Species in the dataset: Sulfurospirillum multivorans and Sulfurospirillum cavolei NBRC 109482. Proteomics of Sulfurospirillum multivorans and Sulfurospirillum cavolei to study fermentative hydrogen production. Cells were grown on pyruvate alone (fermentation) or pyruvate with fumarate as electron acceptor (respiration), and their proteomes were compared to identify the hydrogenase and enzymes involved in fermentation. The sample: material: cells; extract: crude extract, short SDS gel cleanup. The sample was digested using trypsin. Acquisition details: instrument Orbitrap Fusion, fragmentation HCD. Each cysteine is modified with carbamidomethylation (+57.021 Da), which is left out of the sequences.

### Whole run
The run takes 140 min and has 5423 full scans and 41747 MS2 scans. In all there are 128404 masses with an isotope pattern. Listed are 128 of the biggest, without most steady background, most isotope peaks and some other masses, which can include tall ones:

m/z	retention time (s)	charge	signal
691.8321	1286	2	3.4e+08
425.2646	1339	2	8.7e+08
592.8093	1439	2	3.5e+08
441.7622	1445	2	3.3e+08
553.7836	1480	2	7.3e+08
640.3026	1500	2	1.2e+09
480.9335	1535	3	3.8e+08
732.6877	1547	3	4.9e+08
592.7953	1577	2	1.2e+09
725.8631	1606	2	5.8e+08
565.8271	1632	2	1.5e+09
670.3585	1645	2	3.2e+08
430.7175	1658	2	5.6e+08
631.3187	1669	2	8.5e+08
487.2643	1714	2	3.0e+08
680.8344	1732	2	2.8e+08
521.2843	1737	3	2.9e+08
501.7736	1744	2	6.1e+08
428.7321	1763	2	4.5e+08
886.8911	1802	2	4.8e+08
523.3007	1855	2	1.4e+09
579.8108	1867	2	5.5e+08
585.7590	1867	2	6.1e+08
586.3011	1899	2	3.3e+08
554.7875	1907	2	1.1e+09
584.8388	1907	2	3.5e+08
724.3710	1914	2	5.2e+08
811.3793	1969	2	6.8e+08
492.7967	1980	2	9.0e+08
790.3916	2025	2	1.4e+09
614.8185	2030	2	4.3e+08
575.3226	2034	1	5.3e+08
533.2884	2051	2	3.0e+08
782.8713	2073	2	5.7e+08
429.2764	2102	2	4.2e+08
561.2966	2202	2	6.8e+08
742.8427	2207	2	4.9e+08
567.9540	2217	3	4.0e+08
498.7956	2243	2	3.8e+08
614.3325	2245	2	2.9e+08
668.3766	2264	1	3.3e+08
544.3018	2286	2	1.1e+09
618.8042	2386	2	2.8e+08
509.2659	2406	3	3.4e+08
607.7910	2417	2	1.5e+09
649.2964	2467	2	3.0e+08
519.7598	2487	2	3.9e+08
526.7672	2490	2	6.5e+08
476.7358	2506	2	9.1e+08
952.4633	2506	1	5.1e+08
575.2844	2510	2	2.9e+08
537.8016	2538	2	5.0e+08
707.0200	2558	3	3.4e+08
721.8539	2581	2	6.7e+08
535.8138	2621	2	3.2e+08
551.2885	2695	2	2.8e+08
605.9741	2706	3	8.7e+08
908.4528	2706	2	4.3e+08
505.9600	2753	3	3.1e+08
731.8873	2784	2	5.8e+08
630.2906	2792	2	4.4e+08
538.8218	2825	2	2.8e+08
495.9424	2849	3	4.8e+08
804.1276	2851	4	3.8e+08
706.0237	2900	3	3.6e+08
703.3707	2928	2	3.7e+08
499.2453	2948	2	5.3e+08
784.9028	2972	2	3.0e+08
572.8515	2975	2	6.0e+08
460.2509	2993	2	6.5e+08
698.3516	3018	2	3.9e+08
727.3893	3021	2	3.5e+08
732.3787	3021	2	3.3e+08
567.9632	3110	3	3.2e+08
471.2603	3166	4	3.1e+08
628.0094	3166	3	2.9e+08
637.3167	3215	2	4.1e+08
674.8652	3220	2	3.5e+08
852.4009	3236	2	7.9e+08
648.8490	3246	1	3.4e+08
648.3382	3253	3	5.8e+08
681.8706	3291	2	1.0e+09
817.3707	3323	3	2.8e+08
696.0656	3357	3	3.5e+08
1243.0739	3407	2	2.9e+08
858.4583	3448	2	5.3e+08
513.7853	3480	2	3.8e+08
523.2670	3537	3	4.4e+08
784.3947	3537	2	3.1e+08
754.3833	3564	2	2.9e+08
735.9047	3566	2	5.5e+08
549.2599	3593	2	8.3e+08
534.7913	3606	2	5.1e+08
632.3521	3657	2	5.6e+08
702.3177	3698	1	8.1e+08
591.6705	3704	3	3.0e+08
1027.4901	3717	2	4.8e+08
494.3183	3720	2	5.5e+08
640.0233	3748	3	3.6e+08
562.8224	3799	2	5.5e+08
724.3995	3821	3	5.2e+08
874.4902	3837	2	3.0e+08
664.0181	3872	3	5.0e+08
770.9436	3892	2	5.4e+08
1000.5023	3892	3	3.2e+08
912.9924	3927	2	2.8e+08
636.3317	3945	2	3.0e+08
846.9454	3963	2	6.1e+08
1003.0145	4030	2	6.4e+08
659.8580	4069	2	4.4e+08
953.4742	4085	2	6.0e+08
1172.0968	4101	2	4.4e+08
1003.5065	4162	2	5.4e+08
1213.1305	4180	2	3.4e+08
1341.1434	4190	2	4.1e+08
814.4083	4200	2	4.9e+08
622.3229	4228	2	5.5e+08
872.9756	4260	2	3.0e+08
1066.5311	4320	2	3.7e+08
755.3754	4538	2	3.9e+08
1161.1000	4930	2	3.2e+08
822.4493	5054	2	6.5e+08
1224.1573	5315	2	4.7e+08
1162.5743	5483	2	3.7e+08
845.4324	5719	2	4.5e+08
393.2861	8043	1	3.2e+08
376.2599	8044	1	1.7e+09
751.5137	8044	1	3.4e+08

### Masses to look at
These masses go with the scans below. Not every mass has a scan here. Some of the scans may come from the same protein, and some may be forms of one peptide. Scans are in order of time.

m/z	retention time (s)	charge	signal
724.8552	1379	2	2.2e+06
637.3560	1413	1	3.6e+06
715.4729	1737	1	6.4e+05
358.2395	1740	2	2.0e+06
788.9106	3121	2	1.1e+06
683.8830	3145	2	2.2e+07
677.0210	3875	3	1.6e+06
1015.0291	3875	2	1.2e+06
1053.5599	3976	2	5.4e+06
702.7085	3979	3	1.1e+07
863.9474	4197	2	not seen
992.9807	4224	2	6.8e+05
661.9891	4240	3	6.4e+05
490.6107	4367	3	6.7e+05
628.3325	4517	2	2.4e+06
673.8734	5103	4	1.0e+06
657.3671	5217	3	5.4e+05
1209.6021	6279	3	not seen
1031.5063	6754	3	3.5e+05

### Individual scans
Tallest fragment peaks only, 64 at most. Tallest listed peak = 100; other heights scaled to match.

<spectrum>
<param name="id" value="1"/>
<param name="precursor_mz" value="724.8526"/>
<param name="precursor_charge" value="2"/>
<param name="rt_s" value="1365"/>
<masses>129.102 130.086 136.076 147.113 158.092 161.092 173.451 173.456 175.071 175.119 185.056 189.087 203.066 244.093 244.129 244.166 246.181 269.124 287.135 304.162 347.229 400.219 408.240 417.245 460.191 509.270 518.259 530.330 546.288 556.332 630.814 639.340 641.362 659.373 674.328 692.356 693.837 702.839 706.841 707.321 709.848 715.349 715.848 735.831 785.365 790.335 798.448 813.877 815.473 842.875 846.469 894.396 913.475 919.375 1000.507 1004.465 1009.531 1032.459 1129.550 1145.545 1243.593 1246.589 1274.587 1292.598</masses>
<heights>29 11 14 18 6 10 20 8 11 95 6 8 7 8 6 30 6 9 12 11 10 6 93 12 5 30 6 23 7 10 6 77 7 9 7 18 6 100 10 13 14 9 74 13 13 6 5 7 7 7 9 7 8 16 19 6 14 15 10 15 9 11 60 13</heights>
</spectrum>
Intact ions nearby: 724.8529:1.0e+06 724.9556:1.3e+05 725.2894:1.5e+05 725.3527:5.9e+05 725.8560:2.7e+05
Fragment matches: y1 +R at 175.119, y2 +E at 304.162, y3 +L at 417.245, y4 +I at 530.330, y5 +E at 659.373, y6 +R at 815.473, y6++ at 408.240, y8++ +SD at 509.270, y10++ +NE at 630.814, y11++ +S at 674.328, b2 +TS at 189.087, b7 at 790.335, b8 +E at 919.375, b8++ at 460.191, b9 +I at 1032.459, b10 +L at 1145.545, b11 +E at 1274.587, y1-NH3 at 158.092, y2-NH3 at 287.135, y3-NH3 at 400.219, y5-H2O at 641.362, y6-NH3 at 798.448, y7-NH3 at 913.475, y8-NH3 at 1000.507, y9-NH3 at 1129.550, y10-NH3 at 1243.593, a2 at 161.092, a9 at 1004.465, a11 at 1246.589, parent-H2O++ at 715.848, int(SD-CO) at 175.071, int(SD-H2O) at 185.056, int(SD) at 203.066, int(NE) at 244.093
Best candidate: TSNESDREILER
Conf.: confident

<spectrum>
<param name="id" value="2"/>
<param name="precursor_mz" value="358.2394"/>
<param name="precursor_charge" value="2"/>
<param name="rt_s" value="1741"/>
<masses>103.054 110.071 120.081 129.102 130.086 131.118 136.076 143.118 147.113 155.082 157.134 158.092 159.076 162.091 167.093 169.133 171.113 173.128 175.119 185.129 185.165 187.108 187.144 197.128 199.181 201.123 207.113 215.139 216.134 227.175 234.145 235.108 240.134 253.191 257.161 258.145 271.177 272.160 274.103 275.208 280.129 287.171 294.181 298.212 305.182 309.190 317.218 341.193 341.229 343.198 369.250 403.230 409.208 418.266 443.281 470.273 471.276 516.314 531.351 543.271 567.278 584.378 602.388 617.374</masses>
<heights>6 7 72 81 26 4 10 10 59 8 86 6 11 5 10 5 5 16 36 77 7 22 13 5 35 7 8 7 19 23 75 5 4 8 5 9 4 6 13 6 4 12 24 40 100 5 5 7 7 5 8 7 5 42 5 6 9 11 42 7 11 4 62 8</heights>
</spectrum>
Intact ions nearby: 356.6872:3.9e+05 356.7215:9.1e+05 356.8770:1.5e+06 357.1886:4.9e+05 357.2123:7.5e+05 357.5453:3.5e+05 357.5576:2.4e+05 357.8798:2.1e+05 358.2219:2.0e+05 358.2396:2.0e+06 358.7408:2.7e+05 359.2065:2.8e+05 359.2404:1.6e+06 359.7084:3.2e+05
Fragment matches: y1 +K at 147.113, y2 +S at 234.145, y3 +A at 305.182, y4 +I at 418.266, y5 +L at 531.351, y6 +A at 602.388, b2 +IA at 185.129, b3 +L at 298.212, y1-H2O at 129.102, y1-NH3 at 130.086, y2-H2O at 216.134, y3-H2O at 287.171, y4-NH3++ at 201.123, y6-H2O at 584.378, a2 at 157.134, int(AS) at 159.076, int(LI-CO) at 199.181, int(LI) at 227.175, int(IAS) at 272.160, int(ALIA) at 369.250
Best candidate: IALIASK
Conf.: confident

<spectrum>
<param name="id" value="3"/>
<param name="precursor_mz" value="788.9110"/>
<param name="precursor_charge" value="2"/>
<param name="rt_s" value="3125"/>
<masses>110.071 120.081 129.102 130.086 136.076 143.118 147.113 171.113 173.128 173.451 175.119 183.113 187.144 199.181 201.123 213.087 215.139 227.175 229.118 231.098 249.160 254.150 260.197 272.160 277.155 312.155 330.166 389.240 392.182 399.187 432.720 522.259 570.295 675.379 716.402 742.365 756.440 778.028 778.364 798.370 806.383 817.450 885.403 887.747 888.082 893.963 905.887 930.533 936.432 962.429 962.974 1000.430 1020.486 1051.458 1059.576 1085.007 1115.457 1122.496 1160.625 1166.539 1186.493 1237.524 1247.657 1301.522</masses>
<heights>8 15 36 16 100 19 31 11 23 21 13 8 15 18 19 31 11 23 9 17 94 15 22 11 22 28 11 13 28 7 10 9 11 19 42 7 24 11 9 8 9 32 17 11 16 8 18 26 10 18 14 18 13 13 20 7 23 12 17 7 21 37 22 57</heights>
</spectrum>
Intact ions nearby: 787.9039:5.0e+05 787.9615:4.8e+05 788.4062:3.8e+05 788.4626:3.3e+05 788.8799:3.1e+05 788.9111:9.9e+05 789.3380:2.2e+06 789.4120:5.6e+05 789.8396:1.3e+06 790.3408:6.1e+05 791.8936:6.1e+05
Fragment matches: y1 +K at 147.113, y3 +IE at 389.240, y6 +PMV at 716.402, y7 +T at 817.450, y8 +I at 930.533, y9 +E at 1059.576, y10 +T at 1160.625, y11 +S at 1247.657, b2 +ET at 231.098, b3 +V at 330.166, y1-H2O at 129.102, y1-NH3 at 130.086, b2-H2O at 213.087, b3-H2O at 312.155, b4-H2O at 399.187, b7-H2O at 742.365, int(PMVIE) at 570.295
Best candidate: ETVSTEITPMVIEK
Conf.: confident
Probable co-eluting peptide: YLDADDSFEM[Oxidation]DIK, 2+, precursor 789.34. Ions: y2 at 260.197, b2 at 277.155, b3 at 392.182, y4 at 522.259, y6 at 798.370, y7 at 885.403, y8 at 1000.430, y9 at 1115.457, y10 at 1186.493, y11 at 1301.522

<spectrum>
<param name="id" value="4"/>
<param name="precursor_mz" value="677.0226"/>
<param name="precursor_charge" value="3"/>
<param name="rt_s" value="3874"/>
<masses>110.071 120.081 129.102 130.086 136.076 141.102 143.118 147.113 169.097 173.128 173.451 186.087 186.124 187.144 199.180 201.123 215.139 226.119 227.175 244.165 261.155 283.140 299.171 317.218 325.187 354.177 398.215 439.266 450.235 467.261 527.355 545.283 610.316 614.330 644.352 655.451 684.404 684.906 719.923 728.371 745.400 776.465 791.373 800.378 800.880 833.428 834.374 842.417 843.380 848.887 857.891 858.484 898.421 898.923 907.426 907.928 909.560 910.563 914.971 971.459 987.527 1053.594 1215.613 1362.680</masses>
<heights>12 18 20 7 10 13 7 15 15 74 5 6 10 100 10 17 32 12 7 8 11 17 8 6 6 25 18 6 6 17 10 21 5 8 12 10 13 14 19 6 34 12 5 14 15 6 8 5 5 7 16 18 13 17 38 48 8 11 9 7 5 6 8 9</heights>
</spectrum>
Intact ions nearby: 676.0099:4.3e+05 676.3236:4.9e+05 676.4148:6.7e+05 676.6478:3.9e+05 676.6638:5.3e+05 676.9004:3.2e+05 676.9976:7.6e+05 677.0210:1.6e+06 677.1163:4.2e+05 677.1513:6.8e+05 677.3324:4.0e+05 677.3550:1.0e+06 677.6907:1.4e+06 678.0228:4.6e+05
Fragment matches: y1 +K at 147.113, y2 +N at 261.155, y3 +H at 398.215, y4 +F at 545.283, y5 +V at 644.352, y6 +T at 745.400, y7 +L at 858.484, y8 +E at 987.527, y10 +NN at 1215.613, y11 +F at 1362.680, y16++ at 914.971, y16+++ at 610.316, b2 +SL at 201.123, y1-H2O at 129.102, y1-NH3 at 130.086, y6-NH3 at 728.371, a2 at 173.128, int(PAN) at 283.140, int(NAL) at 299.171, int(PANA) at 354.177, int(PANAL) at 467.261, int(PANALF) at 614.330, imm. H at 110.071, imm. F at 120.081
Best candidate: SLPANALFNNELTVFHNK
Conf.: confident

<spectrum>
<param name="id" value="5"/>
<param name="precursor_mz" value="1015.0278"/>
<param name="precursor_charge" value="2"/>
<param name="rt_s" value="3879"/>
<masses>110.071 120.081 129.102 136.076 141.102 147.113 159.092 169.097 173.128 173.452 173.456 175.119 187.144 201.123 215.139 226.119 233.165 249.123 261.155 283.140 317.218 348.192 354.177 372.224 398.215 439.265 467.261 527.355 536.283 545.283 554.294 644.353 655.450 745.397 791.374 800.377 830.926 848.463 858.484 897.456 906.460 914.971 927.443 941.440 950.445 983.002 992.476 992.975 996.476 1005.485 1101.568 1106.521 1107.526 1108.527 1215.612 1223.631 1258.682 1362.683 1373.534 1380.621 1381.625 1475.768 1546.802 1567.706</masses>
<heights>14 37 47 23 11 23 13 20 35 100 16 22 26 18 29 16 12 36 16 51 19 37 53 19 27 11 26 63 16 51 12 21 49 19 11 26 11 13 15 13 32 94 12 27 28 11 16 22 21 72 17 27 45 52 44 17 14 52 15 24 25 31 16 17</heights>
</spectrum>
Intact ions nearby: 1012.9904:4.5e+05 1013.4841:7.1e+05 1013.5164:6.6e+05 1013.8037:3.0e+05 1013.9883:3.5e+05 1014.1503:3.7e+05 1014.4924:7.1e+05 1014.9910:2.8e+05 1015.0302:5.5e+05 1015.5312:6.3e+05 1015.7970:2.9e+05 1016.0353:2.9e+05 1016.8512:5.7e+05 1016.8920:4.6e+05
Same neutral mass as scan 4, at another charge and at about the same time. Shared peaks include scan 4's y3, y4, y5, y6, y7, y10, y11 and y16++.
Fragment matches: y1 +K at 147.113, y2 +N at 261.155, y3 +H at 398.215, y4 +F at 545.283, y5 +V at 644.353, y6 +T at 745.397, y7 +L at 858.484, y9 +NE at 1101.568, y10 +N at 1215.612, y11 +F at 1362.683, y12 +L at 1475.768, y13 +A at 1546.802, y14++ +N at 830.926, y16++ +PA at 914.971, b2 +SL at 201.123, b6 at 554.294, y1-H2O at 129.102, y16-NH3++ at 906.460, b6-H2O at 536.283, a2 at 173.128, int(PAN) at 283.140, int(TVF) at 348.192, int(PANA) at 354.177, int(PANAL) at 467.261, imm. H at 110.071, imm. F at 120.081
Best candidate: SLPANALFNNELTVFHNK
Conf.: confident

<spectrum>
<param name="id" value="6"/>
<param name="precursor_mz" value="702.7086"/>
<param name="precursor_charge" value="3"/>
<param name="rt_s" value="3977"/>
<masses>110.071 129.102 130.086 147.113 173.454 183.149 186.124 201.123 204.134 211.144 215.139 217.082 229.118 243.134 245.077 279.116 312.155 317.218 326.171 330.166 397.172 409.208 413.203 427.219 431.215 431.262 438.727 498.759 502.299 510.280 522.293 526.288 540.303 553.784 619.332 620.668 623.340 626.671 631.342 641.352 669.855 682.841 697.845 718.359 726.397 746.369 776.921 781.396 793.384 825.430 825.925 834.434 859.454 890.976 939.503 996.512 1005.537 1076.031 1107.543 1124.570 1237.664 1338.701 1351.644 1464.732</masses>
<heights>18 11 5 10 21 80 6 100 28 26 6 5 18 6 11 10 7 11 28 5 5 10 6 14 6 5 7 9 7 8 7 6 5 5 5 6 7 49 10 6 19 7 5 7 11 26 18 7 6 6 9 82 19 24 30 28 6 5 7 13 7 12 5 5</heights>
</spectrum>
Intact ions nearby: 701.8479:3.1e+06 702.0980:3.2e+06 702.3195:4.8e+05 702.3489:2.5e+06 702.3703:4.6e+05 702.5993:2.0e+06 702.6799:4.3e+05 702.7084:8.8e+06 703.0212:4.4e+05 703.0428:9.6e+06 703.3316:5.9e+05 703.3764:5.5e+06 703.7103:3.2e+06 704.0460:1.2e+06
Fragment matches: y1 +K at 147.113, y2 +G at 204.134, y3 +I at 317.218, y4 +N at 431.262, y5 +A at 502.299, y6 +E at 631.342, y7 +D at 746.369, y8 +I at 859.454, y9 +H at 996.512, y9++ at 498.759, y10 +Q at 1124.570, y11 +L at 1237.664, y11++ at 619.332, y12 +T at 1338.701, y12++ at 669.855, y13++ +I at 726.397, y14++ +T at 776.921, y15++ +D at 834.434, y16++ +I at 890.976, y17++ +P at 939.503, y17+++ at 626.671, b2 +DI at 229.118, b3 +P at 326.171, y1-H2O at 129.102, y1-NH3 at 130.086, y2-H2O at 186.124, y10-NH3 at 1107.543, y10-H2O++ at 553.784, y15-H2O++ at 825.430, y15-NH3++ at 825.925, a2 at 201.123, int(IP-CO) at 183.149, int(IP) at 211.144, int(TI) at 215.139, int(DT) at 217.082, int(DE) at 245.077, int(IDT-H2O) at 312.155, int(IDT) at 330.166, int(PIDT) at 427.219, int(DTIT) at 431.215, int(PIDTI) at 540.303, int(PIDTIT) at 641.352, imm. H at 110.071
Best candidate: DIPIDTITLQHIDEANIGK
Conf.: confident

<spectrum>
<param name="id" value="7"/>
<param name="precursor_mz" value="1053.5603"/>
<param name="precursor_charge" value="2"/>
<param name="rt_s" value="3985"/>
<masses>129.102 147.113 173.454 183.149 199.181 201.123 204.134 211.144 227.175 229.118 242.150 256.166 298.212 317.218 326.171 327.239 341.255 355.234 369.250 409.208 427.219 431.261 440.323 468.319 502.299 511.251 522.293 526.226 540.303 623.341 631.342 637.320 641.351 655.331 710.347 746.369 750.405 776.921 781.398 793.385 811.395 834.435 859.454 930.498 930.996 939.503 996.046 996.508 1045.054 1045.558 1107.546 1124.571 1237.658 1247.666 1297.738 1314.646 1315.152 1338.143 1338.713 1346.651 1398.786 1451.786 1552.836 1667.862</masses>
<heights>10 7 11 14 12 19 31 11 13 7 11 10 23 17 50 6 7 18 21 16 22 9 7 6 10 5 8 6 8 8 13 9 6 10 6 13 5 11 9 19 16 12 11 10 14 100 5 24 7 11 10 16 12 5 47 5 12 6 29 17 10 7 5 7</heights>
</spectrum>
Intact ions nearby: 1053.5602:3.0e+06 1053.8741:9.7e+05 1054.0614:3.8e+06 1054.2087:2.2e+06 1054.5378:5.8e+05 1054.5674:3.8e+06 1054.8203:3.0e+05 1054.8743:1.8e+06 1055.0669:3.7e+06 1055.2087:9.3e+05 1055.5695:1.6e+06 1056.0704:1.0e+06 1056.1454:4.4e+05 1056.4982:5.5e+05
Same neutral mass as scan 6, at another charge and at about the same time. Shared peaks include that scan's y8, y9, y10, y11, y12, y14++, y15++ and y17++.
Fragment matches: y1 +K at 147.113, y2 +G at 204.134, y3 +I at 317.218, y4 +N at 431.261, y5 +A at 502.299, y6 +E at 631.342, y7 +D at 746.369, y8 +I at 859.454, y9 +H at 996.508, y10 +Q at 1124.571, y11 +L at 1237.658, y12 +T at 1338.713, y13 +I at 1451.786, y14 +T at 1552.836, y14++ at 776.921, y15 +D at 1667.862, y15++ at 834.435, y17++ +PI at 939.503, y18++ +I at 996.046, b2 +DI at 229.118, b3 +P at 326.171, b6 +IDT at 655.331, b11 at 1247.666, y1-H2O at 129.102, y10-NH3 at 1107.546, y17-H2O++ at 930.498, y17-NH3++ at 930.996, b6-H2O at 637.320, b7-H2O at 750.405, a2 at 201.123, parent-NH3++ at 1045.054, int(IP-CO) at 183.149, int(IP) at 211.144, int(LQ) at 242.150, int(PIDT) at 427.219, int(PIDTI) at 540.303, int(PIDTIT) at 641.351, parent-NH3++ iso1 at 1045.558
Best candidate: DIPIDTITLQHIDEANIGK
Conf.: confident

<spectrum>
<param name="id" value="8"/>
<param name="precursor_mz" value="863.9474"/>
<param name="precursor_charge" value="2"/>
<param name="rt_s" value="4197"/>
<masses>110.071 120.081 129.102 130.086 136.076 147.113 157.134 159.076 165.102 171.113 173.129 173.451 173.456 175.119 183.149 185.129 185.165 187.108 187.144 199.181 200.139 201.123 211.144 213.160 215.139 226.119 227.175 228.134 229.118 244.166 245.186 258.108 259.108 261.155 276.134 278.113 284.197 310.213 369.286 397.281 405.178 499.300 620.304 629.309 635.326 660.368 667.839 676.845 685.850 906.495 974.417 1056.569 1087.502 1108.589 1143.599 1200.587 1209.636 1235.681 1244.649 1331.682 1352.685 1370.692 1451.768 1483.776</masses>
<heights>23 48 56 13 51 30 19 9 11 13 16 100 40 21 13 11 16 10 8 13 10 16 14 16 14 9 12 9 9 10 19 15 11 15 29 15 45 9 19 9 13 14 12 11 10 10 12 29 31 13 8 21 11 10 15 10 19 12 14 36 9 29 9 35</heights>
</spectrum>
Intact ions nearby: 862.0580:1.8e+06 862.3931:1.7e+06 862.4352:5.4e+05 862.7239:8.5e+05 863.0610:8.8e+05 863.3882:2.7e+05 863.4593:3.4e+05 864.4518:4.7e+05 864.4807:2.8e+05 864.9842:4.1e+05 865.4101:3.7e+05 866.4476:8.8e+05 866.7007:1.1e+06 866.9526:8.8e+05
Fragment matches: y1 +K at 147.113, y8 at 906.495, y10 +TT at 1108.589, y11 +T at 1209.636, y13 +EL at 1451.768, b2 +FQ at 276.134, b3 +E at 405.178, y1-H2O at 129.102, y1-NH3 at 130.086, b2-NH3 at 259.108, imm. F at 120.081
Best candidate: FQELTTTGFAEELIK
Conf.: probable
Probable co-eluting peptide: IGLISTSPDRNDTIIL, 2+, precursor 864.48. Ions: b2 at 171.113, y2 at 245.186, b3 at 284.197, b4 at 397.281, y9 at 1056.569, y10 at 1143.599, y11 at 1244.649, y12 at 1331.682, b13 at 1370.692, b14 at 1483.776

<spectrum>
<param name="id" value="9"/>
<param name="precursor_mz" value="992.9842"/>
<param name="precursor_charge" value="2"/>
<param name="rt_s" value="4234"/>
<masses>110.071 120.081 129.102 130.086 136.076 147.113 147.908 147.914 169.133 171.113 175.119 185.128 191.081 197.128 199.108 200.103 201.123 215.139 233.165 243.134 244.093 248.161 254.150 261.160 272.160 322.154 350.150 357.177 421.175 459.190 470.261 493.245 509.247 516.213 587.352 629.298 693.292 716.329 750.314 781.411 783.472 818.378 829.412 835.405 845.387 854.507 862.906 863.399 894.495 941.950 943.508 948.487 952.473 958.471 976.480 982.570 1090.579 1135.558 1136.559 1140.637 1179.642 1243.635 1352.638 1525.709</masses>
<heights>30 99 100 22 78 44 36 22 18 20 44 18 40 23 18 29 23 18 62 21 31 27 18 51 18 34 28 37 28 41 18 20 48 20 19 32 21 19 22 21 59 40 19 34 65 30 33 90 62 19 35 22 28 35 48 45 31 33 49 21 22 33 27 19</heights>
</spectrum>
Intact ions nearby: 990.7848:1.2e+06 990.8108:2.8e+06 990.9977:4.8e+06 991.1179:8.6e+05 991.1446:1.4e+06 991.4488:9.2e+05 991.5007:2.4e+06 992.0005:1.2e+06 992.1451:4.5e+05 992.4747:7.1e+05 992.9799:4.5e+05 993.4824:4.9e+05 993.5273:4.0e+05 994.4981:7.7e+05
Fragment matches: y1 +K at 147.113, y2 +T at 248.161, y4 +NM at 493.245, b2 +LF at 261.160, y1-H2O at 129.102, y1-NH3 at 130.086, y10-NH3++ at 629.298, y13-NH3++ at 818.378, a2 at 233.165, imm. F at 120.081, imm. Y at 136.076
Best candidate: LFAQSYVDKYFENMTK at M+1
Conf.: possible

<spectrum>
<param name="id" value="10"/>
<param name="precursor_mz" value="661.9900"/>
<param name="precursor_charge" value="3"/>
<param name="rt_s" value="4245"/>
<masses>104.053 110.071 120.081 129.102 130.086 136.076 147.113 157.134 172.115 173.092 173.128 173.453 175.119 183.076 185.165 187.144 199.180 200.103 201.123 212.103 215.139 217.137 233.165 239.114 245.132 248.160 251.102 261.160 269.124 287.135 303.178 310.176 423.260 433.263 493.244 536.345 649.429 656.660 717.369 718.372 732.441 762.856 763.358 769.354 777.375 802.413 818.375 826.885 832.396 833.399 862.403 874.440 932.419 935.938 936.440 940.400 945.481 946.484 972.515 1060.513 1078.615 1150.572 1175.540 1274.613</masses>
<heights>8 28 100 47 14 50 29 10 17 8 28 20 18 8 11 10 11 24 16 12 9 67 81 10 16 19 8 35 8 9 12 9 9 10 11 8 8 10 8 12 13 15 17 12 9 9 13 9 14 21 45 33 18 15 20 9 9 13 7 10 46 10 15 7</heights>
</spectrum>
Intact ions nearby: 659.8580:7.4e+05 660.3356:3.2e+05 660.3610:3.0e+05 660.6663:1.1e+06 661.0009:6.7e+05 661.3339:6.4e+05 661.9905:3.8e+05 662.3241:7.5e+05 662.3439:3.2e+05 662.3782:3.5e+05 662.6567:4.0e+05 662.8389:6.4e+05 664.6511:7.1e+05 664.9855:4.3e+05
Fragment matches: y1 +K at 147.113, y2 +T at 248.160, y4 +NM at 493.244, y6 +FE at 769.354, y7 +Y at 932.419, y8 +K at 1060.513, y9 +D at 1175.540, y10 +V at 1274.613, y12++ +SY at 762.856, y13++ +Q at 826.885, y14++ +A at 862.403, y15++ +F at 935.938, b2 +LF at 261.160, y1-H2O at 129.102, y1-NH3 at 130.086, y13-NH3++ at 818.375, a2 at 233.165, int(AQ) at 200.103, int(SY) at 251.102, int(AQS-H2O) at 269.124, int(AQS) at 287.135, imm. M at 104.053, imm. F at 120.081, imm. Y at 136.076, y12++ iso1 at 763.358, y15++ iso1 at 936.440
Best candidate: LFAQSYVDKYFENMTK
Conf.: confident

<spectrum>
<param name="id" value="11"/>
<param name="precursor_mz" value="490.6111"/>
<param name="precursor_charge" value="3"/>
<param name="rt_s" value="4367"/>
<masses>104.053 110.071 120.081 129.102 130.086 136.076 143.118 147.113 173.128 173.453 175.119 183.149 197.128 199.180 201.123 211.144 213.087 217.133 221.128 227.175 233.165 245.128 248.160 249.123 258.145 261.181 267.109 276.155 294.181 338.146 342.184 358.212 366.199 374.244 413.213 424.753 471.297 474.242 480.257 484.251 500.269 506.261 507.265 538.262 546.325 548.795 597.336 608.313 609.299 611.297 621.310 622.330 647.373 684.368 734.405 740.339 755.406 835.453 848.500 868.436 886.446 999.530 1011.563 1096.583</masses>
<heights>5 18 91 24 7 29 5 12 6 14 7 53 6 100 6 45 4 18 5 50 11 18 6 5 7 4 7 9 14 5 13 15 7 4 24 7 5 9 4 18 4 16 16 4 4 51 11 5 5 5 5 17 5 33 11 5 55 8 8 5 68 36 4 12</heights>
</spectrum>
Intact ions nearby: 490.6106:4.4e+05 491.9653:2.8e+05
Fragment matches: y1 +K at 147.113, y2 +E at 276.155, y3 +H at 413.213, y4 +A at 484.251, y5 +L at 597.336, y6 +S at 684.368, y7 +A at 755.406, y8 +M at 886.446, y9 +L at 999.530, y9++ at 500.269, y10 +P at 1096.583, y10++ at 548.795, y10+++ at 366.199, y11++ +F at 622.330, b2 +LL at 227.175, b3 +F at 374.244, b4 +P at 471.297, y1-H2O at 129.102, y1-NH3 at 130.086, y2-H2O at 258.145, y8-H2O at 868.436, a2 at 199.180, int(SL-CO) at 173.128, int(PL-CO) at 183.149, int(SL) at 201.123, int(PL) at 211.144, int(FP-CO) at 217.133, int(FP) at 245.128, int(HE) at 267.109, int(AHE) at 338.146, int(PLM) at 342.184, int(LFP) at 358.212, imm. M at 104.053, imm. H at 110.071, imm. F at 120.081
Best candidate: LLFPLMASLAHEK
Conf.: confident

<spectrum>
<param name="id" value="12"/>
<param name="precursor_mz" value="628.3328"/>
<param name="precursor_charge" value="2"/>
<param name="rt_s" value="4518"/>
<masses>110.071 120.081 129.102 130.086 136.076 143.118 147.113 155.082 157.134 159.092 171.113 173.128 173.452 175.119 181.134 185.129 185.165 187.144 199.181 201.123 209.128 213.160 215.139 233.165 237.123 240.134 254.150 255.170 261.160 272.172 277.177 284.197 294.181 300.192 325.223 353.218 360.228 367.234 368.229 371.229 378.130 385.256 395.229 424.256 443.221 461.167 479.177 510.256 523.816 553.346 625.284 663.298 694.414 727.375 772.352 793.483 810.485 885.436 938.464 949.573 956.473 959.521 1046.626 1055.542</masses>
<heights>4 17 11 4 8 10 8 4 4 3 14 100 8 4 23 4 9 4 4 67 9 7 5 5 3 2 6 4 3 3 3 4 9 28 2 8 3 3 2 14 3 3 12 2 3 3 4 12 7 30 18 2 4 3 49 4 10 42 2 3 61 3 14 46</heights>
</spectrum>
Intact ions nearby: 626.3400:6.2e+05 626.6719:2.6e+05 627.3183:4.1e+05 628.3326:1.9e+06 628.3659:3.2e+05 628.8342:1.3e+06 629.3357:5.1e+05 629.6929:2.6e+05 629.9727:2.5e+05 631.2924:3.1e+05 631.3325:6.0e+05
Fragment matches: y1 +K at 147.113, y2 +F at 294.181, y3 +T at 395.229, y4 +D at 510.256, y5 +D at 625.284, y6 +F at 772.352, y7 +L at 885.436, y7++ at 443.221, y8 +A at 956.473, y9 +V at 1055.542, b2 +SI at 201.123, b3 +V at 300.192, b4 +A at 371.229, y1-H2O at 129.102, y1-NH3 at 130.086, y8-H2O at 938.464, b4-H2O at 353.218, a2 at 173.128, int(VA-CO) at 143.118, int(AL-CO) at 157.134, int(VA) at 171.113, int(AL) at 185.129, int(LF-CO) at 233.165, int(LF) at 261.160, int(IVA) at 284.197, int(FDD) at 378.130, int(FDDT) at 479.177, imm. F at 120.081
Best candidate: SIVALFDDTFK
Conf.: confident
Probable co-eluting peptide: VIFIATANEIGSIPAPLR, 3+, precursor 628.03. Ions: y1 at 175.119, b2 at 213.160, b3 at 360.228, y3 at 385.256, y5 at 553.346, y8 at 810.485, b9 at 959.521

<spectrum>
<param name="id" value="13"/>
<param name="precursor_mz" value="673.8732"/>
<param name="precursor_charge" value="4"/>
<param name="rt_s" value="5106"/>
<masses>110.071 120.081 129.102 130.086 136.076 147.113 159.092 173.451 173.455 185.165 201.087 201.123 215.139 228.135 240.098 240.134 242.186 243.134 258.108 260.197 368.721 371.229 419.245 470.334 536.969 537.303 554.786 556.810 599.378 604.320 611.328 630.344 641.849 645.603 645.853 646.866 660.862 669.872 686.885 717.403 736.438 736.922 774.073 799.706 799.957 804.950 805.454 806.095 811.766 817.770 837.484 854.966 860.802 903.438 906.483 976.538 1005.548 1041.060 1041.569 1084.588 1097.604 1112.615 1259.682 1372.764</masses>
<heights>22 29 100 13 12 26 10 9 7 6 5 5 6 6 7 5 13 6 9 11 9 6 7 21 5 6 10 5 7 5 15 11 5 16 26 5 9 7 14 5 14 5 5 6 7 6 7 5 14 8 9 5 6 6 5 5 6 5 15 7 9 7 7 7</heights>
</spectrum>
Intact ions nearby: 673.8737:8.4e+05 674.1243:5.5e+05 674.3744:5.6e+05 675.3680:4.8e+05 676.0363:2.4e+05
Fragment matches: y1 +K at 147.113, y2 +I at 260.197, y4 +PI at 470.334, y5 +E at 599.378, y6 +H at 736.438, y6++ at 368.721, y7 +T at 837.484, y7++ at 419.245, y9 +GF at 1041.569, y10 +A at 1112.615, y10++ at 556.810, y11 +F at 1259.682, y11++ at 630.344, y12 +I at 1372.764, y12++ at 686.885, y14++ +HV at 804.950, y14+++ at 536.969, y17++ +TLE at 976.538, y18++ +E at 1041.060, y19++ +L at 1097.604, y21+++ +EQ at 817.770, y22++++ +K at 645.603, b2 +IK at 242.186, b3 +E at 371.229, b9 at 1084.588, b10++ +H at 611.328, b11++ +V at 660.862, b12++ +I at 717.403, b15++ +FAG at 854.966, b20+++ at 774.073, b21+++ +I at 811.766, y1-H2O at 129.102, y1-NH3 at 130.086, int(TL) at 215.139, int(EQ-H2O) at 240.098, int(LE) at 243.134, int(EQ) at 258.108, imm. H at 110.071, imm. F at 120.081, y14+++ iso1 at 537.303, y22++++ iso1 at 645.853, y14++ iso1 at 805.454
Best candidate: IKEQLETLEHVIFAGFTHEPIIK
Conf.: confident

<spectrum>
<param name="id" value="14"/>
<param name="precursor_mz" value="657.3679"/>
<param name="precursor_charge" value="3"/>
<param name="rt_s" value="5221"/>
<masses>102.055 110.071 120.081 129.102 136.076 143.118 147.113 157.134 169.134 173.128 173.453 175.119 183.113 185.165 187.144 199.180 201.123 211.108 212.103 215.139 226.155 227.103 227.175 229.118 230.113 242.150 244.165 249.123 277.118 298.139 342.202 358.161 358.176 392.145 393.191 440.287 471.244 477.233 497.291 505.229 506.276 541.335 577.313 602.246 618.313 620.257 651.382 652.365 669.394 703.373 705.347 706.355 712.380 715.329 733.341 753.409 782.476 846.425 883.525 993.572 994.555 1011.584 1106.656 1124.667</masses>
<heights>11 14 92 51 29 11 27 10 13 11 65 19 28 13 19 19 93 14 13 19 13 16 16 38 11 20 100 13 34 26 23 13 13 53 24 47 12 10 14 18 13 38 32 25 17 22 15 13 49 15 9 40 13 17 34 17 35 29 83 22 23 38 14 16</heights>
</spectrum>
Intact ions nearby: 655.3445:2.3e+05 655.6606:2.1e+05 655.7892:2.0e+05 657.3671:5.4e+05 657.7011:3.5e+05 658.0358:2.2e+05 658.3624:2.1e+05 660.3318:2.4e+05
Fragment matches: y1 +K at 147.113, y2 +P at 244.165, y4 +PV at 440.287, y5 +T at 541.335, y6 +Q at 669.394, y7 +I at 782.476, y8 +T at 883.525, y9 +Q at 1011.584, y10 +L at 1124.667, b2 +EV at 229.118, b4 +FE at 505.229, b5 +D at 620.257, b6 +I at 733.341, b7 +L at 846.425, y1-H2O at 129.102, y2-H2O at 226.155, y6-H2O at 651.382, y6-NH3 at 652.365, y9-H2O at 993.572, y9-NH3 at 994.555, y9-H2O++ at 497.291, y10-H2O at 1106.656, b2-H2O at 211.108, b3-H2O at 358.176, b5-H2O at 602.246, b6-H2O at 715.329, a1 at 102.055, a2 at 201.123, a4 at 477.233, a6 at 705.347, int(TI-CO) at 187.144, int(IL-CO) at 199.180, int(QT-H2O) at 212.103, int(TI) at 215.139, int(IL) at 227.175, int(QT) at 230.113, int(LQ) at 242.150, int(FE-CO) at 249.123, int(FE) at 277.118, int(DIL) at 342.202, int(EDI) at 358.161, int(FED) at 392.145, int(EDIL) at 471.244, imm. F at 120.081
Best candidate: EVFEDILLQTIQTPVPK
Conf.: confident

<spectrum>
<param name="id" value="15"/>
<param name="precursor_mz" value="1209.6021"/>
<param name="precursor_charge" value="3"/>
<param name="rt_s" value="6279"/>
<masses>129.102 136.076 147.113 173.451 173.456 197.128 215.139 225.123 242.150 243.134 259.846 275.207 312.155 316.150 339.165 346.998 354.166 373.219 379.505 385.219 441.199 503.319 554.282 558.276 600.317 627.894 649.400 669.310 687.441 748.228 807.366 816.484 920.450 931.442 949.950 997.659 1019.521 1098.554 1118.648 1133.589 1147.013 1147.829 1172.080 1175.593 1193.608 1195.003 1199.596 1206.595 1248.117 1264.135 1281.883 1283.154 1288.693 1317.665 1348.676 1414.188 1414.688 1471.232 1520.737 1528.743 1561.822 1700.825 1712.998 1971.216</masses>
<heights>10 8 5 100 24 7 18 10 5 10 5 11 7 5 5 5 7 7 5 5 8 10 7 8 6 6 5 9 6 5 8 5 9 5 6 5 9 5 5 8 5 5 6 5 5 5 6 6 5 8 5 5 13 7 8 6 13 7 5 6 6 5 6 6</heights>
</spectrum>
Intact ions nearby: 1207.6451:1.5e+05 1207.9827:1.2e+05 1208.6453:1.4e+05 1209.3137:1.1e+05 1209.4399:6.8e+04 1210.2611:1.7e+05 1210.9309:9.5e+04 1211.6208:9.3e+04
Fragment matches: y1 +K at 147.113, y2 +K at 275.207, y4 +LD at 503.319, y6 +AL at 687.441, y7 +E at 816.484, y21++ at 1206.595, y24++ +NGI at 1348.676, y25++ +M at 1414.188, b2 +EL at 243.134, b8 at 931.442, y1-H2O at 129.102, b2-H2O at 225.123, b3-H2O at 354.166, b4-H2O at 441.199, b5-H2O at 554.282, b6-H2O at 669.310, a2 at 215.139, int(GIA) at 242.150, int(SLD) at 316.150, y25++ iso1 at 1414.688
Best candidate: ELESLDLMNGIAFCDLINM[Oxidation]QADSTIEALLDKK
Conf.: probable

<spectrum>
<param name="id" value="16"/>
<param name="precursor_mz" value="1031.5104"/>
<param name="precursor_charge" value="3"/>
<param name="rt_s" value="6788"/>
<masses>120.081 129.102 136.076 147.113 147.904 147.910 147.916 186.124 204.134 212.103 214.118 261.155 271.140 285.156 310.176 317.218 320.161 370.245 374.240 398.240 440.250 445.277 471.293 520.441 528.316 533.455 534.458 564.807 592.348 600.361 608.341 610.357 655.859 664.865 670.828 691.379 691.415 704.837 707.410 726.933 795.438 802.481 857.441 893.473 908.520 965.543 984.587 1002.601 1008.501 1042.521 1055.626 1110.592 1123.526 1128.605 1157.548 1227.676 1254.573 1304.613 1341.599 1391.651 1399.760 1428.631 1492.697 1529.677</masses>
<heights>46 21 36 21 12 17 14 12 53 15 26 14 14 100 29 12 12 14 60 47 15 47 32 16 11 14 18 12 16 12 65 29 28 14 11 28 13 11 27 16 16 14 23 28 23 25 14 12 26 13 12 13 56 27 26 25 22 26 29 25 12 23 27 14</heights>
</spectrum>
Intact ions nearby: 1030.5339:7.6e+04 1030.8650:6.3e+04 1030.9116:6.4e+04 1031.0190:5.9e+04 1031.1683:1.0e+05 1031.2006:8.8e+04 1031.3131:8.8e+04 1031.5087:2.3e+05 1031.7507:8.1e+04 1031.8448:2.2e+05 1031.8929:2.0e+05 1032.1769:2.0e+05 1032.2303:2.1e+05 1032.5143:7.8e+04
Fragment matches: none
Best candidate: no reliable match

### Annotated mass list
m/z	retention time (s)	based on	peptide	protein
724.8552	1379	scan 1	TSNESDREILER	NACHT domain-containing protein (A0AA86AKQ2)
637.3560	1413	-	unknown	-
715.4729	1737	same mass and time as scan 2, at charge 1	IALIASK	bioA
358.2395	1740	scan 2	IALIASK	bioA
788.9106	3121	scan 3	ETVSTEITPMVIEK	NACHT domain-containing protein (A0AA86AKQ2)
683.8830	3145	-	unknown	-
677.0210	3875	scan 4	SLPANALFNNELTVFHNK	NACHT domain-containing protein (A0AA86AKQ2)
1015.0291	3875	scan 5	SLPANALFNNELTVFHNK	NACHT domain-containing protein (A0AA86AKQ2)
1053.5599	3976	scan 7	DIPIDTITLQHIDEANIGK	pgi
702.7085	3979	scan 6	DIPIDTITLQHIDEANIGK	pgi
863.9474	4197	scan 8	FQELTTTGFAEELIK	NACHT domain-containing protein (A0AA86AKQ2)
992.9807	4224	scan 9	LFAQSYVDKYFENMTK at M+1 (uncertain)	NACHT domain-containing protein (A0AA86AKQ2), if the peptide is right
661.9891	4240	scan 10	LFAQSYVDKYFENMTK	NACHT domain-containing protein (A0AA86AKQ2)
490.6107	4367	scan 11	LLFPLMASLAHEK	NACHT domain-containing protein (A0AA86AKQ2)
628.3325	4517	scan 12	SIVALFDDTFK	NACHT domain-containing protein (A0AA86AKQ2)
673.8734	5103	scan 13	IKEQLETLEHVIFAGFTHEPIIK	bioA
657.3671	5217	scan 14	EVFEDILLQTIQTPVPK	bioA
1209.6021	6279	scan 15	ELESLDLMNGIAFCDLINM[Oxidation]QADSTIEALLDKK	pgi
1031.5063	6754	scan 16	unknown	-

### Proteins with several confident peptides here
- Scans 1, 3, 4, 5, 8, 10, 11 and 12: 7 peptides of NACHT domain-containing protein (SMUL_1314, A0AA86AKQ2). These scans cover residues 49-64, 102-112, 455-469, 588-599, 683-696, 699-711 and 776-793 of its 1036 residues. Scan 9 may belong here too.
- Scans 2, 13 and 14: 3 peptides of Adenosylmethionine-8-amino-7-oxononanoate aminotransferase (bioA, A0AA86AM93). These scans cover residues 71-93, 165-181 and 343-349 of its 434 residues.
- Scans 6, 7 and 15: 2 peptides of Glucose-6-phosphate isomerase (pgi, A0AA86ALY4). These scans cover residues 322-372 of its 421 residues.